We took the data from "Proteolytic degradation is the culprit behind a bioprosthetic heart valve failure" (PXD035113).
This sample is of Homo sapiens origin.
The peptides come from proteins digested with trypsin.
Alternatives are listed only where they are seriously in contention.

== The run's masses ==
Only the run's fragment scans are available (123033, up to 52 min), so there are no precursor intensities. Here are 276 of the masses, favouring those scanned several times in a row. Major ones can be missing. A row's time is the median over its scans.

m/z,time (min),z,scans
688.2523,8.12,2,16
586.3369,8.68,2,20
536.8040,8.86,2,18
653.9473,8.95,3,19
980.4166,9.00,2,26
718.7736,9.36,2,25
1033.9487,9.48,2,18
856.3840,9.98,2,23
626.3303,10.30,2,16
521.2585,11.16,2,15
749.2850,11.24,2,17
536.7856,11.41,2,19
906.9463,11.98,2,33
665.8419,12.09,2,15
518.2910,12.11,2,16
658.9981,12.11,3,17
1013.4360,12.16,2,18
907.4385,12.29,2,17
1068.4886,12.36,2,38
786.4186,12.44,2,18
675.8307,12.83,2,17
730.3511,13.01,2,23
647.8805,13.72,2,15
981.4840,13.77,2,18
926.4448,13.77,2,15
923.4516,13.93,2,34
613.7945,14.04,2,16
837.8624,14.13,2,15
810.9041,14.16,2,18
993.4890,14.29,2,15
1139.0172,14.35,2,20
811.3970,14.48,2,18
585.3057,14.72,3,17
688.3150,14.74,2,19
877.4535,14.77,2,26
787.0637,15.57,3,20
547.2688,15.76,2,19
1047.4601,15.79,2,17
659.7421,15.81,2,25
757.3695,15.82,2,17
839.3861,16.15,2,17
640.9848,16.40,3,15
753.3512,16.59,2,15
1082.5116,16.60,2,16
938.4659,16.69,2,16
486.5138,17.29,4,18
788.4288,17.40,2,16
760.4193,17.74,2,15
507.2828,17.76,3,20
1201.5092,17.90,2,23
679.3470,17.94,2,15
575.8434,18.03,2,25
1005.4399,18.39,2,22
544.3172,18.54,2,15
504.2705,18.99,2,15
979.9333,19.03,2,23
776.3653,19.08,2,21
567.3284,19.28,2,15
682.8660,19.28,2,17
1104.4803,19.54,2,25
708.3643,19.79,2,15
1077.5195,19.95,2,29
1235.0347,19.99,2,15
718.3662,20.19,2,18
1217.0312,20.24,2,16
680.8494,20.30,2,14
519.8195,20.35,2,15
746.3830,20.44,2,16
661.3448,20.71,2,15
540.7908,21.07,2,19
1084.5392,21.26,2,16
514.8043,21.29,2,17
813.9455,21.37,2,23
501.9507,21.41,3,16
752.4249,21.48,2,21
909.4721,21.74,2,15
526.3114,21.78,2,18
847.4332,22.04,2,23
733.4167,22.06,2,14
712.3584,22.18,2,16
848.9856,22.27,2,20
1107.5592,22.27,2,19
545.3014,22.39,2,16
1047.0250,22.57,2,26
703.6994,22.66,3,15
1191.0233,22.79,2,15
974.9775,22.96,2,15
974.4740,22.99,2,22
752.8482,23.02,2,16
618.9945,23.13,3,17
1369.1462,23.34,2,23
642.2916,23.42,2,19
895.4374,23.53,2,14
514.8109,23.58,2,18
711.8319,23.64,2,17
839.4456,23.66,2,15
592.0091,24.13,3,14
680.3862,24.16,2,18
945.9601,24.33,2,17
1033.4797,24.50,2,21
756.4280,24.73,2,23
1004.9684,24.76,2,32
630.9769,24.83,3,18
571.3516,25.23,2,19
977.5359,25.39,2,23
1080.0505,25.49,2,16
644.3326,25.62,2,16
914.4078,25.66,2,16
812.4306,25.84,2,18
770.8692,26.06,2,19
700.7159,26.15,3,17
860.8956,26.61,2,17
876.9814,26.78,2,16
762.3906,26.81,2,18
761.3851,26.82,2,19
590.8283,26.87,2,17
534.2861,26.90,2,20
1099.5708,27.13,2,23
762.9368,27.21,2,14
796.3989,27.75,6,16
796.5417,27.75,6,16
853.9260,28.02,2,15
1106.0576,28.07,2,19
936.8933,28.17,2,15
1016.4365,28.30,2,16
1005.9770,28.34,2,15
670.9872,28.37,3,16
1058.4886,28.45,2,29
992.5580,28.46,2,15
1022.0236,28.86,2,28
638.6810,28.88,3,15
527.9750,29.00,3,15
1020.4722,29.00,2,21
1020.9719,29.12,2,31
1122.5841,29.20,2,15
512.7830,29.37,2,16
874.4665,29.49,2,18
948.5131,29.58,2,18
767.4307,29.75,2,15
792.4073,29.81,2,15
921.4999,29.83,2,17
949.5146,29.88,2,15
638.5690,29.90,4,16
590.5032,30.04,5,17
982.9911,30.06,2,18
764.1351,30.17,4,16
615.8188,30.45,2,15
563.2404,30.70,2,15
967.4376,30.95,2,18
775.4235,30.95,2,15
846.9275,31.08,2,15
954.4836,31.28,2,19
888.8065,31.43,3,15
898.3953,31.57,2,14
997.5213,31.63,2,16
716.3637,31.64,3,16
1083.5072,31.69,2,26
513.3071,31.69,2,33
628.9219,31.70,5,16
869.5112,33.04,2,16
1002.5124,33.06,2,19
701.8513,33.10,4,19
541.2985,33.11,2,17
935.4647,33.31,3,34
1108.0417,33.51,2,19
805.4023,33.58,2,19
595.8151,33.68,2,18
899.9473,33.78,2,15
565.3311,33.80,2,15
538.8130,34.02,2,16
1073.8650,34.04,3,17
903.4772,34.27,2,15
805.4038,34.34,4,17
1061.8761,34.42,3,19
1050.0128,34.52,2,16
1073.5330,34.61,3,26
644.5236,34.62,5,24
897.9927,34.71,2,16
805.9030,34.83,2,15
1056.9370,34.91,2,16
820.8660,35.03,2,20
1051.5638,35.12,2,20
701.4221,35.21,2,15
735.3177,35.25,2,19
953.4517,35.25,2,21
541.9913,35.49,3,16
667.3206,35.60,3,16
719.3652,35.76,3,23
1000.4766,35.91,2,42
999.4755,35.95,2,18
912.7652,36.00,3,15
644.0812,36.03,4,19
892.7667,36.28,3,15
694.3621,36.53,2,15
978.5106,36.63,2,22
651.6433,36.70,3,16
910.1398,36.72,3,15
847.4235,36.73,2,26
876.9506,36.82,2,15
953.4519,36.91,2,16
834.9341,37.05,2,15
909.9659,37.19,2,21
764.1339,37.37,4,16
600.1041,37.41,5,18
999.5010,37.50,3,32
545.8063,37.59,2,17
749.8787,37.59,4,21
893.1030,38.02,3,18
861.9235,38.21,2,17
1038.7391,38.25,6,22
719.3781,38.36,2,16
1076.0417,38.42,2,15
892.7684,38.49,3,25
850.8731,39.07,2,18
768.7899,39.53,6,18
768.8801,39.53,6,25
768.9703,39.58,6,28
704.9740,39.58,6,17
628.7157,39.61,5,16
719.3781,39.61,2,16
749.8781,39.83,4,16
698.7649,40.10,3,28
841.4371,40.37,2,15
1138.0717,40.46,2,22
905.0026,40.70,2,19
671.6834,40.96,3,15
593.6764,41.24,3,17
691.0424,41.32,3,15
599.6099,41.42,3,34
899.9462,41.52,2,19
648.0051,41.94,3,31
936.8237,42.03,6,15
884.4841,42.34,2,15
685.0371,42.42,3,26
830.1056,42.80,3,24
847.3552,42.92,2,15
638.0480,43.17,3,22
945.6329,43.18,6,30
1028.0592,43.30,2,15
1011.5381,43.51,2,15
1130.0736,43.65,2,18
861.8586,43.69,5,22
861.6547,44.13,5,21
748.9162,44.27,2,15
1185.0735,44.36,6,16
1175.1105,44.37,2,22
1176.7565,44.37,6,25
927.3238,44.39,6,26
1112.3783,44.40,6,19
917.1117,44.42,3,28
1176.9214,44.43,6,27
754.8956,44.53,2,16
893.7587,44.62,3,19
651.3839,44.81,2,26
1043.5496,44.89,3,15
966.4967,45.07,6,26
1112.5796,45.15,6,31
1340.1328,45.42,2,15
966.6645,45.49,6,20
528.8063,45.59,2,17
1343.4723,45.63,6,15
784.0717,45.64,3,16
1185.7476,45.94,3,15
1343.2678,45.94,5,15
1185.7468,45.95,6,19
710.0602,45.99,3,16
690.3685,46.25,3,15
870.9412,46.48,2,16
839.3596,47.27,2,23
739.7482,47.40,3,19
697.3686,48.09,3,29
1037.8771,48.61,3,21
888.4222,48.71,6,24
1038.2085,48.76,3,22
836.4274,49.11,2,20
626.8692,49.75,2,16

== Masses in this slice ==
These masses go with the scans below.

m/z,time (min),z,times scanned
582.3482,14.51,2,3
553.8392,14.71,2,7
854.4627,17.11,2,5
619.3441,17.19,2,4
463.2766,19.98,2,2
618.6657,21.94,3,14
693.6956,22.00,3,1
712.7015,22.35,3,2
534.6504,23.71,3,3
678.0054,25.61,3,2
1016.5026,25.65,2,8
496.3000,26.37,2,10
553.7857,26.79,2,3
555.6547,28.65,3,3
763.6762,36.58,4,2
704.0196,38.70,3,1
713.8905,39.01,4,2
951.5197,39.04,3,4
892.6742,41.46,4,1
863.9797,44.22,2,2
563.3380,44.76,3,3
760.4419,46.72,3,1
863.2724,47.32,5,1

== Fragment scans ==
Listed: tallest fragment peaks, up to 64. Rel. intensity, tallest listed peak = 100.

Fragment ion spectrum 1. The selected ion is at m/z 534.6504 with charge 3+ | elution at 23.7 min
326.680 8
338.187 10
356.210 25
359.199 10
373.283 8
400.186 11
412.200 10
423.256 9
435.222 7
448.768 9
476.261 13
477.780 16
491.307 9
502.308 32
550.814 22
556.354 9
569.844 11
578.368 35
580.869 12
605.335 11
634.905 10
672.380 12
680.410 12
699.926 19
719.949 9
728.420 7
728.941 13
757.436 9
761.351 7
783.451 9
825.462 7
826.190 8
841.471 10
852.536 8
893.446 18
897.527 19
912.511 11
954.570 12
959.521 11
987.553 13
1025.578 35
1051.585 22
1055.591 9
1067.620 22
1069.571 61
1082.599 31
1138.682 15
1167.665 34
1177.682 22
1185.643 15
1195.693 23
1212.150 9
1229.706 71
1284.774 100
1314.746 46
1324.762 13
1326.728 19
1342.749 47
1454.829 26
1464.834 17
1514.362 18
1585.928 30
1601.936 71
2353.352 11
Suggested sequence: FGLEKRQGALELIK, secure
Fragment ions:
1284.77,y11
1601.94,precursor
1342.75,b12
578.37,y10++
1082.60,b10-H2O
550.81,b10++
1138.68,y10-NH3
987.55,b9
1324.76,b12-H2O
569.84,y10-NH3++
841.47,b7-H2O
373.28,y3
728.42,b13++

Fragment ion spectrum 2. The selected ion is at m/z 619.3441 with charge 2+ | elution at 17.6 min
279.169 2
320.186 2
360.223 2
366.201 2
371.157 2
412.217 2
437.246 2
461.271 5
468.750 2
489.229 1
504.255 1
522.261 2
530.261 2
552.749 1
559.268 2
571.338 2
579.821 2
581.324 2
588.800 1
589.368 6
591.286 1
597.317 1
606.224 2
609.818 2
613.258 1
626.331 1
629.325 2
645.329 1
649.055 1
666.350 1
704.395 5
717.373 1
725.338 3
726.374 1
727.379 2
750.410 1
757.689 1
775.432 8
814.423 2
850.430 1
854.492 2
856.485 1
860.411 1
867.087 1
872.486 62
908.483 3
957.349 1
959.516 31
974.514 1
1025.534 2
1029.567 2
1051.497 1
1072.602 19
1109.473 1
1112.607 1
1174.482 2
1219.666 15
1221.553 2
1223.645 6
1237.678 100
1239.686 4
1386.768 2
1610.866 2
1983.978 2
Suggested sequence: NSSIQLKTSFL, favoured
Fragment ions:
1237.68,precursor
872.49,b8
959.52,b9
279.17,y2
366.20,y3
530.26,b5

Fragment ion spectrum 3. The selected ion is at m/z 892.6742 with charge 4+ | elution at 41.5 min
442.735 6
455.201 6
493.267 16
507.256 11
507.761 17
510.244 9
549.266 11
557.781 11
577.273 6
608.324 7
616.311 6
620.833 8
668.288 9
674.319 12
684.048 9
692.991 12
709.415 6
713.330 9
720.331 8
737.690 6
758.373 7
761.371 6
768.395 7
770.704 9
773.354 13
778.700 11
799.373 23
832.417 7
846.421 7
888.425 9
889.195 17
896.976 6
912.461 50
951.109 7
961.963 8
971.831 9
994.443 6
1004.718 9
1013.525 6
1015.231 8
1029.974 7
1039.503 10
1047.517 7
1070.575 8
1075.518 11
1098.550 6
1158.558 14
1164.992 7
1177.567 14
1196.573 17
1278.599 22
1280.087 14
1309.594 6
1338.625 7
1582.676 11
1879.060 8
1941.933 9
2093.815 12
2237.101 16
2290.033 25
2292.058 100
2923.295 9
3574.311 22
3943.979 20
Suggested sequence: HNVYIN(+0.98)GITYTPVSSTNEKDMYSFLEDMGLK, uncertain; HN(+0.98)VYINGITYTPVSSTNEKDMYSFLEDMGLK, outside chance
Fragment ions, taking the likeliest candidate:
912.46,b8
799.37,b7
1196.57,y21++
1158.56,b10-H2O
674.32,y6-H2O
507.26,b9++
1039.50,y9
2923.30,y26-H2O
888.43,precursor-NH3++++
1013.53,b9

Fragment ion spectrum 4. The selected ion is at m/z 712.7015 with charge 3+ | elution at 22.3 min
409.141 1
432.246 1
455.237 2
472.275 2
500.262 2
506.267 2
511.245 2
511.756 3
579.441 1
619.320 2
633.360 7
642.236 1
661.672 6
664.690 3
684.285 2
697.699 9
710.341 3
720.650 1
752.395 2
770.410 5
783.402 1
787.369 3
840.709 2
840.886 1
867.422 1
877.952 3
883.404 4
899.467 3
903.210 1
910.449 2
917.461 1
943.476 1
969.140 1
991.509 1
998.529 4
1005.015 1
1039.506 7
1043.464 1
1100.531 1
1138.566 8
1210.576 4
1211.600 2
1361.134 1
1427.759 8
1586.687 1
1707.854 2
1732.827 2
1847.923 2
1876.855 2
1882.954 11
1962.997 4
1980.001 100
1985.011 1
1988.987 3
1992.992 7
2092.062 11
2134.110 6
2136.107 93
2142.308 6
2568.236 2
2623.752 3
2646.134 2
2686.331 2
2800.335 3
Suggested sequence: (+57.02)-VPEARPNSMVVEHPEFLK, outside chance
Fragment ions:
1980.00,y17
1882.95,y16
1138.57,b10
1039.51,b9
633.36,y5
998.53,y8
899.47,y7
1211.60,y10-NH3
511.25,b9-H2O++
619.32,b11++
455.24,int RPNS

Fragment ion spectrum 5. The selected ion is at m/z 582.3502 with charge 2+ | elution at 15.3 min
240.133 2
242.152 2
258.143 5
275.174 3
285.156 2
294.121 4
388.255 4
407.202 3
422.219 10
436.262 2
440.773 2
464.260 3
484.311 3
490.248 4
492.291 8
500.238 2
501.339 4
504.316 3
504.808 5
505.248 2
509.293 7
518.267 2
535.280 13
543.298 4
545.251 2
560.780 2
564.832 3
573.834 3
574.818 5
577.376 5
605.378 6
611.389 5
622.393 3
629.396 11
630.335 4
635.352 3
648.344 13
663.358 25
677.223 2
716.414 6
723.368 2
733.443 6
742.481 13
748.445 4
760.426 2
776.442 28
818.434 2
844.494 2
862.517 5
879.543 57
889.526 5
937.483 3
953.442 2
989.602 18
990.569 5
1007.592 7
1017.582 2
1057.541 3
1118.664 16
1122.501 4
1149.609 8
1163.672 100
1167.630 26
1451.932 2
Suggested sequence: (+57.02)-VQHIQLLQK, probable
Fragment ions:
879.54,y7
776.44,b6
663.36,b5
742.48,y6
629.40,y5
422.22,b3
492.29,int HIQL
1007.59,y8
509.29,b8++
862.52,y7-NH3
889.53,b7
258.14,y2-NH3
990.57,y8-NH3
501.34,y4
748.45,a6
388.26,y3
484.31,y4-NH3
573.83,precursor-NH3++
275.17,y2
518.27,b4-NH3
436.26,b7-H2O++
285.16,b2
1017.58,b8

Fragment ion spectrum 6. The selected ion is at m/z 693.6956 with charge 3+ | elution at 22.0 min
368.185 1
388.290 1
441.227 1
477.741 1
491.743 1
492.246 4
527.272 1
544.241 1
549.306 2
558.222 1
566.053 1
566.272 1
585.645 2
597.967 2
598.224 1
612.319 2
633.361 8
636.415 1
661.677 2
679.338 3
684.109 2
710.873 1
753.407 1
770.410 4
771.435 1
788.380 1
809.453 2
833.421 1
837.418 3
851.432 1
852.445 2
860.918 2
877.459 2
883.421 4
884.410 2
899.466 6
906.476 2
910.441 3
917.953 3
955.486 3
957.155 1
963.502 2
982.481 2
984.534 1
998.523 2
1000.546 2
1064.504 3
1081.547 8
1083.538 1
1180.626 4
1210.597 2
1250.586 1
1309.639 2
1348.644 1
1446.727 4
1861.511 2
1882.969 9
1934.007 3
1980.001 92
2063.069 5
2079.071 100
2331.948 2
Suggested sequence: VPEARPNSMVVEHPEFLK, secure
Fragment ions:
2079.07,precursor
1980.00,y17
1882.97,y16
633.36,y5
1081.55,b10
899.47,y7
1180.63,b11
1446.73,b13
770.41,y6
910.44,b16++
1064.50,b10-NH3
998.52,y8
549.31,y9++
877.46,y15++
1309.64,b12
982.48,b9
491.74,b9++
851.43,b8
833.42,b8-H2O
441.23,y7-H2O++
753.41,y6-NH3

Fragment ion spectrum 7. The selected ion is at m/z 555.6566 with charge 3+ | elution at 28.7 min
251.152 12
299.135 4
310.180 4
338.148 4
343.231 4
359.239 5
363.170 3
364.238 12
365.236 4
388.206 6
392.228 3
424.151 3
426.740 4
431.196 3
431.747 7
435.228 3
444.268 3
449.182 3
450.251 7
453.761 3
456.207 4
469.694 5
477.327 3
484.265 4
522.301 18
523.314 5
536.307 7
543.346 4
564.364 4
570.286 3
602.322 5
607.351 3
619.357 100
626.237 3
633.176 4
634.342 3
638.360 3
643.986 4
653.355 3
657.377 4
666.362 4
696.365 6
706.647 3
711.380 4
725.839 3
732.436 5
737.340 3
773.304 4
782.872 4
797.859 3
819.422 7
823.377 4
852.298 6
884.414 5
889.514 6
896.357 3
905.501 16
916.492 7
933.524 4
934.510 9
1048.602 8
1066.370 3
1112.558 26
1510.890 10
Suggested sequence: IHLIST(-18.01)QSAIPYALR, outside chance; IHLIS(-18.01)TQSAIPYALR, outside chance; IHLISTQS(-18.01)AIPYALR, outside chance
Fragment ions, taking the likeliest candidate:
619.36,y5
522.30,y4
364.24,b3
251.15,b2
431.75,b8++
916.49,b9-NH3
732.44,y6
359.24,y3
602.32,y5-NH3
310.18,y5++
299.14,int ST(-18.01)Q
933.52,b9
477.33,b4

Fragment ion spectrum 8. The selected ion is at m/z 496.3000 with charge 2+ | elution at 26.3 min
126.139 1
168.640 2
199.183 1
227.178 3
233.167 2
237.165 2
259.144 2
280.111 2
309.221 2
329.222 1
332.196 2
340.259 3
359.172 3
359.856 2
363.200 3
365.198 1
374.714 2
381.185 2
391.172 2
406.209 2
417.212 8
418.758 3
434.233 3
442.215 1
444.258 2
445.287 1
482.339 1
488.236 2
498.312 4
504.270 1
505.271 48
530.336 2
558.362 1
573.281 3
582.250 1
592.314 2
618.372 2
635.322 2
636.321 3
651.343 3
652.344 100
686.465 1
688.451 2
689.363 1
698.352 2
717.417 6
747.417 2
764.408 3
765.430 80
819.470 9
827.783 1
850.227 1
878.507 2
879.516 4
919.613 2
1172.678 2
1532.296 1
Suggested sequence: ILLKYGER, probable
Fragment ions:
652.34,y5
765.43,y6
227.18,b2
340.26,b3
878.51,y7
688.45,b6
747.42,y6-H2O
635.32,y5-NH3
199.18,a2

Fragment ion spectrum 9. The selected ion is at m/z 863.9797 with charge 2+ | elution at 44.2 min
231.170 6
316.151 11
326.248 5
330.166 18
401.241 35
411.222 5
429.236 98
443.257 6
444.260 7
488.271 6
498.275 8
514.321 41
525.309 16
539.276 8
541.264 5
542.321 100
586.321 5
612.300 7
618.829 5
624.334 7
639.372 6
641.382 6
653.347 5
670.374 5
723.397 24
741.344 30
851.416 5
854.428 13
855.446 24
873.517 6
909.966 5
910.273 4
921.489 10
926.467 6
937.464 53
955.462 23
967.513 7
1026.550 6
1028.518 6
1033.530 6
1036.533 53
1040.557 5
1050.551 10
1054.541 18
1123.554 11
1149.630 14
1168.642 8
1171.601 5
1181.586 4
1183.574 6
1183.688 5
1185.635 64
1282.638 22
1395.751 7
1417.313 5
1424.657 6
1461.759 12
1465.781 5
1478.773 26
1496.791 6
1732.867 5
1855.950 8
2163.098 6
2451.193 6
Suggested sequence: ITDVIPSEAINELTVL, secure
Fragment ions:
542.32,b5
429.24,b4
1185.64,y11
514.32,a5
401.24,a4
1478.77,b14-H2O
855.45,b8
1282.64,b12
330.17,b3
316.15,int TDV
1395.75,b13
612.30,int PSEAIN
926.47,b9
639.37,b6
231.17,y2
1496.79,b14
670.37,y6-H2O
411.22,b4-H2O

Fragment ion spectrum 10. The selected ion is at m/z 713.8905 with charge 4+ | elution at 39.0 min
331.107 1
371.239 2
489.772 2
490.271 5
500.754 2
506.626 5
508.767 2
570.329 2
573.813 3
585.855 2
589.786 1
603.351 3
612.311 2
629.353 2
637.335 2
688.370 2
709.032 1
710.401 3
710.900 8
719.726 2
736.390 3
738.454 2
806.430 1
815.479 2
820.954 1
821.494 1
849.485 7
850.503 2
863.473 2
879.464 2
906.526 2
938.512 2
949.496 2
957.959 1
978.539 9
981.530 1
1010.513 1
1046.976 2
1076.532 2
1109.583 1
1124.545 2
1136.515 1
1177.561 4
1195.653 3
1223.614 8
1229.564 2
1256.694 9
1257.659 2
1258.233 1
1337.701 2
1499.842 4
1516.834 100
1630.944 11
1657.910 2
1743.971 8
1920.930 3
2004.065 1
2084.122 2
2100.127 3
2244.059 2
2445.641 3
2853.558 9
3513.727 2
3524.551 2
Suggested sequence: VFKDVFLEMNIPYSVVRGEQIQLK, probable
Fragment ions:
1516.83,y13
978.54,b8
1223.61,b10
1743.97,y15
849.49,b7
490.27,b4
1499.84,y13-NH3
710.40,y12++
2100.13,y18-NH3
736.39,b6
612.31,b10++
489.77,b8++
863.47,y15-H2O++
815.48,y14++
1109.58,b9
821.49,a7
2004.07,y17

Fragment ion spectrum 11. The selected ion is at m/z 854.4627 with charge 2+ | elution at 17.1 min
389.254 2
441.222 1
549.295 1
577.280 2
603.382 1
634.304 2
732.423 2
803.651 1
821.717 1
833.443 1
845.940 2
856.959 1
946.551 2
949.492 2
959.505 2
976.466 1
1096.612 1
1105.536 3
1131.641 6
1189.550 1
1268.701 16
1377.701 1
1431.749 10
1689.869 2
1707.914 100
Suggested sequence: YLYHGQTLETLGGKK, probable
Fragment ions:
1707.91,precursor
1268.70,y12
1431.75,y13
1131.64,y11
1105.54,b9
634.30,b5
845.94,precursor-NH3++
389.25,y4
946.55,y9
732.42,y7
577.28,b4
1189.55,b10-NH3
603.38,y6

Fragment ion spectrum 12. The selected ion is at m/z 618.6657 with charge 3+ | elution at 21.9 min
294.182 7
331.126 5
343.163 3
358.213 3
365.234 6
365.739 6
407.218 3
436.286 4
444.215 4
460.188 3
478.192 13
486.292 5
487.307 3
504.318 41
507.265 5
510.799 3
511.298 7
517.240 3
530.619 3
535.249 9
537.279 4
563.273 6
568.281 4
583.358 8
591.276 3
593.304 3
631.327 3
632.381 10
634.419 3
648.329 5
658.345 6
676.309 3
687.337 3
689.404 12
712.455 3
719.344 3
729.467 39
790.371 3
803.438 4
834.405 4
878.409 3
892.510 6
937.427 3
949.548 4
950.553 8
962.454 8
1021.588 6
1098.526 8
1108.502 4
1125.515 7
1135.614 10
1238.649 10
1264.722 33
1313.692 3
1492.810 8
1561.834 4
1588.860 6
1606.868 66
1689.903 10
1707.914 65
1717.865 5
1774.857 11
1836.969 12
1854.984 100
Suggested sequence: FTNDIKDAGYPKPIFK, secure
Fragment ions:
504.32,y4
729.47,y6
478.19,b4
1689.90,y15-NH3
1135.61,y10
583.36,int PKPIF
962.45,b9
294.18,y2
1125.52,b10
563.27,b10++
365.23,y6++
1588.86,y14-NH3
331.13,int TND
803.44,y14++
1108.50,b10-NH3
949.55,y8
444.22,b8-H2O++
834.41,b7
510.80,y9++
591.28,b5
358.21,int PIF
460.19,b4-H2O
343.16,int NDI

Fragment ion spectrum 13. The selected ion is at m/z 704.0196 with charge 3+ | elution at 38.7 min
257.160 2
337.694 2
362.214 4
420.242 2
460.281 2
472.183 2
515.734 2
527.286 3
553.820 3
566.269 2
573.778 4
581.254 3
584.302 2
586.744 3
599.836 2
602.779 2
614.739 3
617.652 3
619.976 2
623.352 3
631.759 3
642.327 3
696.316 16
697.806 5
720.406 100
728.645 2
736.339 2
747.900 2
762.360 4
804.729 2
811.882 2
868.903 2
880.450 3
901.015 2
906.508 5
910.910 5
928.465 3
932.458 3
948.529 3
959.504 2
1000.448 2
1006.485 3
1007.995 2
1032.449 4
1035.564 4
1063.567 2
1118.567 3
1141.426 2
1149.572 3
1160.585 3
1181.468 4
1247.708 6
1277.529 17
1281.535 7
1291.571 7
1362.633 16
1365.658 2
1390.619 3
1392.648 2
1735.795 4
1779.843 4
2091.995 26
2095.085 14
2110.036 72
Suggested sequence: VFKDVFLEM(+15.99)NIPYSVVR + a calcium ion in place of two protons (+37.947 Da) (site open), uncertain
Fragment ions:
720.41,y6
2110.04,precursor
1362.63,a11
1735.80,y14
623.35,y5
932.46,y15++
1390.62,b11
460.28,y4
257.16,y2-NH3

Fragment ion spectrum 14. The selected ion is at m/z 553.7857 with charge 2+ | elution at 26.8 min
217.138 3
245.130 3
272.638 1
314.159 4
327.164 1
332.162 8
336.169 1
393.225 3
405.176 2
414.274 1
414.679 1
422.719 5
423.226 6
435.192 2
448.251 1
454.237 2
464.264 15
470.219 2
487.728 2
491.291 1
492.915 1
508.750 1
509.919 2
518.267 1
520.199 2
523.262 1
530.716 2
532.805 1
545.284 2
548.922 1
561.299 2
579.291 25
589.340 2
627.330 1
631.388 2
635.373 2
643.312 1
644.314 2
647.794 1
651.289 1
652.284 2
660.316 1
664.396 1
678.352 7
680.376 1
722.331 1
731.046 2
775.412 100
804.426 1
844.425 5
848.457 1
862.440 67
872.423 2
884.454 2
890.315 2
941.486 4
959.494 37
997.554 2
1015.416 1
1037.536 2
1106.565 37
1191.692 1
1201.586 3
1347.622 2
Suggested sequence: FPSPVDAAFR, secure
Fragment ions:
775.41,y7
862.44,y8
959.49,y9
1106.57,precursor
579.29,y5
464.26,y4
332.16,b3
678.35,y6
422.72,y8-H2O++
844.43,y8-H2O
941.49,y9-H2O
393.23,y3
245.13,b2
405.18,int DAAF
643.31,b6

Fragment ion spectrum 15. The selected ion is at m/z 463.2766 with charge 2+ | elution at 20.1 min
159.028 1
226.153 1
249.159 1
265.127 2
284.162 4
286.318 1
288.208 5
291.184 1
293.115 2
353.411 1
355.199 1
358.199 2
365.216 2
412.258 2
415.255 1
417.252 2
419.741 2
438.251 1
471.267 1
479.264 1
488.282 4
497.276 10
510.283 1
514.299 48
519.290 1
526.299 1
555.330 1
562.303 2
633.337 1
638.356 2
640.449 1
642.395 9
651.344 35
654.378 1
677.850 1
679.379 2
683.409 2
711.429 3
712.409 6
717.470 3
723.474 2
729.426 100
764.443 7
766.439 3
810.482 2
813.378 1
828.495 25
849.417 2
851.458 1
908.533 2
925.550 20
Suggested sequence: PVSKPEIR, secure
Fragment ions:
729.43,y6
514.30,y4
828.50,y7
925.55,precursor
497.28,y4-NH3
642.40,y5
712.41,y6-NH3
288.21,y2
284.16,b3
711.43,y6-H2O
412.26,b4
417.25,y3
365.22,y6++
638.36,b6
810.48,y7-H2O
355.20,int KPE

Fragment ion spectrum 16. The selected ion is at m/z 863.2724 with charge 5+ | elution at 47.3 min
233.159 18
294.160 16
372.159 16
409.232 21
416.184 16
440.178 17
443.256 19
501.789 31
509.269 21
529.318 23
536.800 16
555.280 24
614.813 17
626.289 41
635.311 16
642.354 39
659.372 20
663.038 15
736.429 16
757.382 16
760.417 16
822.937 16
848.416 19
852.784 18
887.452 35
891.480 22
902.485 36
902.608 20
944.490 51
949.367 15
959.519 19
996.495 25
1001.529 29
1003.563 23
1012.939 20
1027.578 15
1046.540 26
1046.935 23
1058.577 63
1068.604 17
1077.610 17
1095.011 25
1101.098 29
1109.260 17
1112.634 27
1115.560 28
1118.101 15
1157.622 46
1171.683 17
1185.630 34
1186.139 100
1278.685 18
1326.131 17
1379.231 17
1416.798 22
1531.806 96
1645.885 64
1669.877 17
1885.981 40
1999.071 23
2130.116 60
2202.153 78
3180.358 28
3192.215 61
Suggested sequence: LFLKDNGLVGIEEQSLWGLAELLELDLTSNQLTHLPHR, uncertain
Fragment ions:
1531.81,y13
642.35,y5-NH3
887.45,y15++
1185.63,y21++
1416.80,y12
409.23,y3
659.37,y5
852.78,y22+++
1278.69,y22++
757.38,y13-H2O++
822.94,y14++
760.42,y6

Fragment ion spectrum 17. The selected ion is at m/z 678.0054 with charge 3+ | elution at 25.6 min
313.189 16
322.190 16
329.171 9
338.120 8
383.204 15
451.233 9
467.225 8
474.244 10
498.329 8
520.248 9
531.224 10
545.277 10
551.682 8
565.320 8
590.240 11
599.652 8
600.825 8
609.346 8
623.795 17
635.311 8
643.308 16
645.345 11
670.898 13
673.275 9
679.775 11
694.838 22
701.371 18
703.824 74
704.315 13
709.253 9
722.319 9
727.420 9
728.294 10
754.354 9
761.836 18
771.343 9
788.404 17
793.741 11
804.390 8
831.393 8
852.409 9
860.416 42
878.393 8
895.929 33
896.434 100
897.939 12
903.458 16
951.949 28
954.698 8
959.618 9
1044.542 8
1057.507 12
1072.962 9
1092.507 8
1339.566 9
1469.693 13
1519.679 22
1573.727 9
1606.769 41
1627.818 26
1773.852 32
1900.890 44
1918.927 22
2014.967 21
Suggested sequence: IQALSLC(+57.02)SDQQSHLEFR, secure
Fragment ions:
703.82,y11++
1900.89,y16-H2O
860.42,y14++
1606.77,y13
895.93,y15++
1773.85,y15-NH3
1519.68,y12
1918.93,y16
701.37,y5
788.40,y6
623.80,y10++
322.19,y2
313.19,b3
474.24,int LSLC(+57.02)
451.23,y3
467.23,int SHLE
1044.54,y8

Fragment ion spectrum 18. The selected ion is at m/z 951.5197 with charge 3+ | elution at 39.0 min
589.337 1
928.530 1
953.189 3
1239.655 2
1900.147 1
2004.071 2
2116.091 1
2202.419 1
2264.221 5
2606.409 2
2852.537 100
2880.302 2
Suggested sequence: VFKDVFLEMNIPYSVVRGEQIQLK, uncertain
Fragment ions:
2852.54,precursor
2264.22,y19
2004.07,y17
1239.66,y21++
2606.41,y22
589.34,b5

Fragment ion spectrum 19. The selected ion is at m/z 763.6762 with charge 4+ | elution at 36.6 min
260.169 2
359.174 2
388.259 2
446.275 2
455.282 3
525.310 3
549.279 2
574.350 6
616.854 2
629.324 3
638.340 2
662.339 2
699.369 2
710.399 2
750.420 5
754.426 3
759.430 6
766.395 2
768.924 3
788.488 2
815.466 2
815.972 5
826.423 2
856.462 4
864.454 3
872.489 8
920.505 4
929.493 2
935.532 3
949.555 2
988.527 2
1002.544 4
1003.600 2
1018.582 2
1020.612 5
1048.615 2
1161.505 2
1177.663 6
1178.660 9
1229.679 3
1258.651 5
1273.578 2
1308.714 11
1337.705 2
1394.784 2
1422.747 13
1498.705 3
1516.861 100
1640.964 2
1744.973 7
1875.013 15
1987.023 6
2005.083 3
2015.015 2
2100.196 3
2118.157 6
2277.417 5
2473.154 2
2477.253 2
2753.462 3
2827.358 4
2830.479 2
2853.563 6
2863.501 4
Suggested sequence: GRFPLIQGC(+57.02)LVKFLSSSLLAISQYPTR, uncertain
Fragment ions:
1516.86,b13
1422.75,y13
759.43,precursor-NH3++++
750.42,b13-NH3++
1002.54,b18++
864.45,y7
2100.20,b19-NH3
815.47,b14++

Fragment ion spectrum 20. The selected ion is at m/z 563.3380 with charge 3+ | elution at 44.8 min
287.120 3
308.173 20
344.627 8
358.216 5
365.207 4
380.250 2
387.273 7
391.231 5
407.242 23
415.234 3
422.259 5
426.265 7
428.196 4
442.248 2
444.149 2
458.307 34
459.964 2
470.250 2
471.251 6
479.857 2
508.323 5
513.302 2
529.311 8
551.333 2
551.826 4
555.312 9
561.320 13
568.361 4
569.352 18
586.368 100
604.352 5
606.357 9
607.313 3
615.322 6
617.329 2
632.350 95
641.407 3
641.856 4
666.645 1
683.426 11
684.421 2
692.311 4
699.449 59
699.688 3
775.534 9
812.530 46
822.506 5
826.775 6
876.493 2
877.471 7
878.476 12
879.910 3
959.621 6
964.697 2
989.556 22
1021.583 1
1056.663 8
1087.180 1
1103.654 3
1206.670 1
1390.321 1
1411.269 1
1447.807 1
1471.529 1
Suggested sequence: (+57.02)-HLVPGAPFLLQALVR, uncertain; H(+57.02)LVPGAPFLLQALVR, outside chance
Fragment ions, taking the likeliest candidate:
586.37,y5
632.35,b6
699.45,y6
812.53,y7
458.31,y4
407.24,b3
989.56,b9
308.17,b2
561.32,b5
1056.66,y9
387.27,y3
959.62,y8
358.22,int PFL
551.83,b10++
365.21,b7++

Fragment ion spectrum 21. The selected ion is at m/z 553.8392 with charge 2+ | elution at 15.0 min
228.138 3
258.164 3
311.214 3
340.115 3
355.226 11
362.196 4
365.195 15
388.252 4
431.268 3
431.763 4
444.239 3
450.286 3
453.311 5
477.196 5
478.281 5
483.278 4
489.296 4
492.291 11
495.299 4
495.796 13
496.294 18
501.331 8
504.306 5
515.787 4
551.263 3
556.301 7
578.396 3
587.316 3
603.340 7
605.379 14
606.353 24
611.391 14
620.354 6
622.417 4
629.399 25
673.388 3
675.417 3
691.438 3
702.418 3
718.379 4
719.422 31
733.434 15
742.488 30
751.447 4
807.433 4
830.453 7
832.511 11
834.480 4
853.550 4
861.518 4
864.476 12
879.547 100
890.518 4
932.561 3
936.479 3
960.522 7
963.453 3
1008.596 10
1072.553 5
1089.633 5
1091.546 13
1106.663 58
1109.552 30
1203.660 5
Relative to scan 5, the neutral mass is about 57.02 Da lighter. Recurring here: scan 5's y3, y5, y6 and y7. Shifted by that mass: that scan's b2 to 228.14, b3 to 365.20, b6 to 719.42, b7 to 832.51.
Suggested sequence: VQHIQLLQK, secure
Fragment ions:
879.55,y7
719.42,b6
742.49,y6
629.40,y5
365.20,b3
495.80,y8-NH3++
832.51,b7
504.31,y8++
478.28,b4
431.76,y7-NH3++
388.25,y3
228.14,b2
450.29,a4

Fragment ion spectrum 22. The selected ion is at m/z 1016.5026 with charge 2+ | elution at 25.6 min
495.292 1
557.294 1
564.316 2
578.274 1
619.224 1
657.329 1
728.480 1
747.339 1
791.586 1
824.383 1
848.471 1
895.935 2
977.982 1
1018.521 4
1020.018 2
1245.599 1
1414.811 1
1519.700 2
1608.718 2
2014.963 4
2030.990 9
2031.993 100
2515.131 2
Suggested sequence: IQALSLC(+57.02)SDQQSHLEFR, uncertain
Fragment ions:
2031.99,precursor
564.32,y4
1519.70,y12
895.94,y15++
495.29,b5-H2O

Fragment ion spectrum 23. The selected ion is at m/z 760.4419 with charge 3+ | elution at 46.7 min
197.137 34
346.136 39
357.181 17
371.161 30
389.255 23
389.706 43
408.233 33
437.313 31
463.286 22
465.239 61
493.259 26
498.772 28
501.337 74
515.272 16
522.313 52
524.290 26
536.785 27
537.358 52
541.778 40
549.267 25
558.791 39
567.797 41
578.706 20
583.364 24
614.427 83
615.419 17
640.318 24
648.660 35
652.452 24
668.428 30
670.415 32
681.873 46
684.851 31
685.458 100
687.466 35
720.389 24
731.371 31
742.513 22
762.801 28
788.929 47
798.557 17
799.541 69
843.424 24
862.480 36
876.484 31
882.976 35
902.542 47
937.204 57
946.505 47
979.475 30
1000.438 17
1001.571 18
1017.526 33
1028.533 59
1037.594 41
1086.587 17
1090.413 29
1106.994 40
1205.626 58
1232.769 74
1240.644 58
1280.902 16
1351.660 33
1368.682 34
Suggested sequence: KQLYNVEATSYALLALLQLK, probable
Fragment ions:
685.46,y6
614.43,y5
501.34,y4
1232.77,y11
465.24,b8-NH3++
946.51,b8
788.93,b14-H2O++
567.80,b10++
558.79,b10-H2O++
1368.68,b12
1351.66,b12-NH3
684.85,b12++
668.43,y6-NH3
524.29,b9++
640.32,b11-H2O++
1001.57,b18-H2O++
798.56,y7
515.27,b9-H2O++

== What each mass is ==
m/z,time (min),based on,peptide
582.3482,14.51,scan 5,(+57.02)-VQHIQLLQK
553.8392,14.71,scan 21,VQHIQLLQK
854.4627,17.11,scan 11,YLYHGQTLETLGGKK
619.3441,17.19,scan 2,NSSIQLKTSFL (uncertain)
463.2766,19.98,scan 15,PVSKPEIR
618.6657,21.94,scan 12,FTNDIKDAGYPKPIFK
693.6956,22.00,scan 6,VPEARPNSMVVEHPEFLK
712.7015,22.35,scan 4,(+57.02)-VPEARPNSMVVEHPEFLK (only a guess)
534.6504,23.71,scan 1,FGLEKRQGALELIK
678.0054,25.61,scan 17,IQALSLC(+57.02)SDQQSHLEFR
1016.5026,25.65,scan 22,IQALSLC(+57.02)SDQQSHLEFR (uncertain)
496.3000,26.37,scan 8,ILLKYGER
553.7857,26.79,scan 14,FPSPVDAAFR
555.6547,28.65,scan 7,IHLIST(-18.01)QSAIPYALR (site uncertain)
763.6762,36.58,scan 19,GRFPLIQGC(+57.02)LVKFLSSSLLAISQYPTR (uncertain)
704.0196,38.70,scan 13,"VFKDVFLEM(+15.99)NIPYSVVR, carrying a calcium ion in place of two protons (+37.947 Da) at an undetermined site (only a guess)"
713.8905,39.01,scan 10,VFKDVFLEMNIPYSVVRGEQIQLK
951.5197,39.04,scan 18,VFKDVFLEMNIPYSVVRGEQIQLK (uncertain)
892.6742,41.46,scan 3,HNVYIN(+0.98)GITYTPVSSTNEKDMYSFLEDMGLK (only a guess)
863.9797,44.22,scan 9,ITDVIPSEAINELTVL
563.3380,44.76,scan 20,(+57.02)-HLVPGAPFLLQALVR (only a guess)
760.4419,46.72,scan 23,KQLYNVEATSYALLALLQLK
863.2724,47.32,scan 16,LFLKDNGLVGIEEQSLWGLAELLELDLTSNQLTHLPHR (uncertain)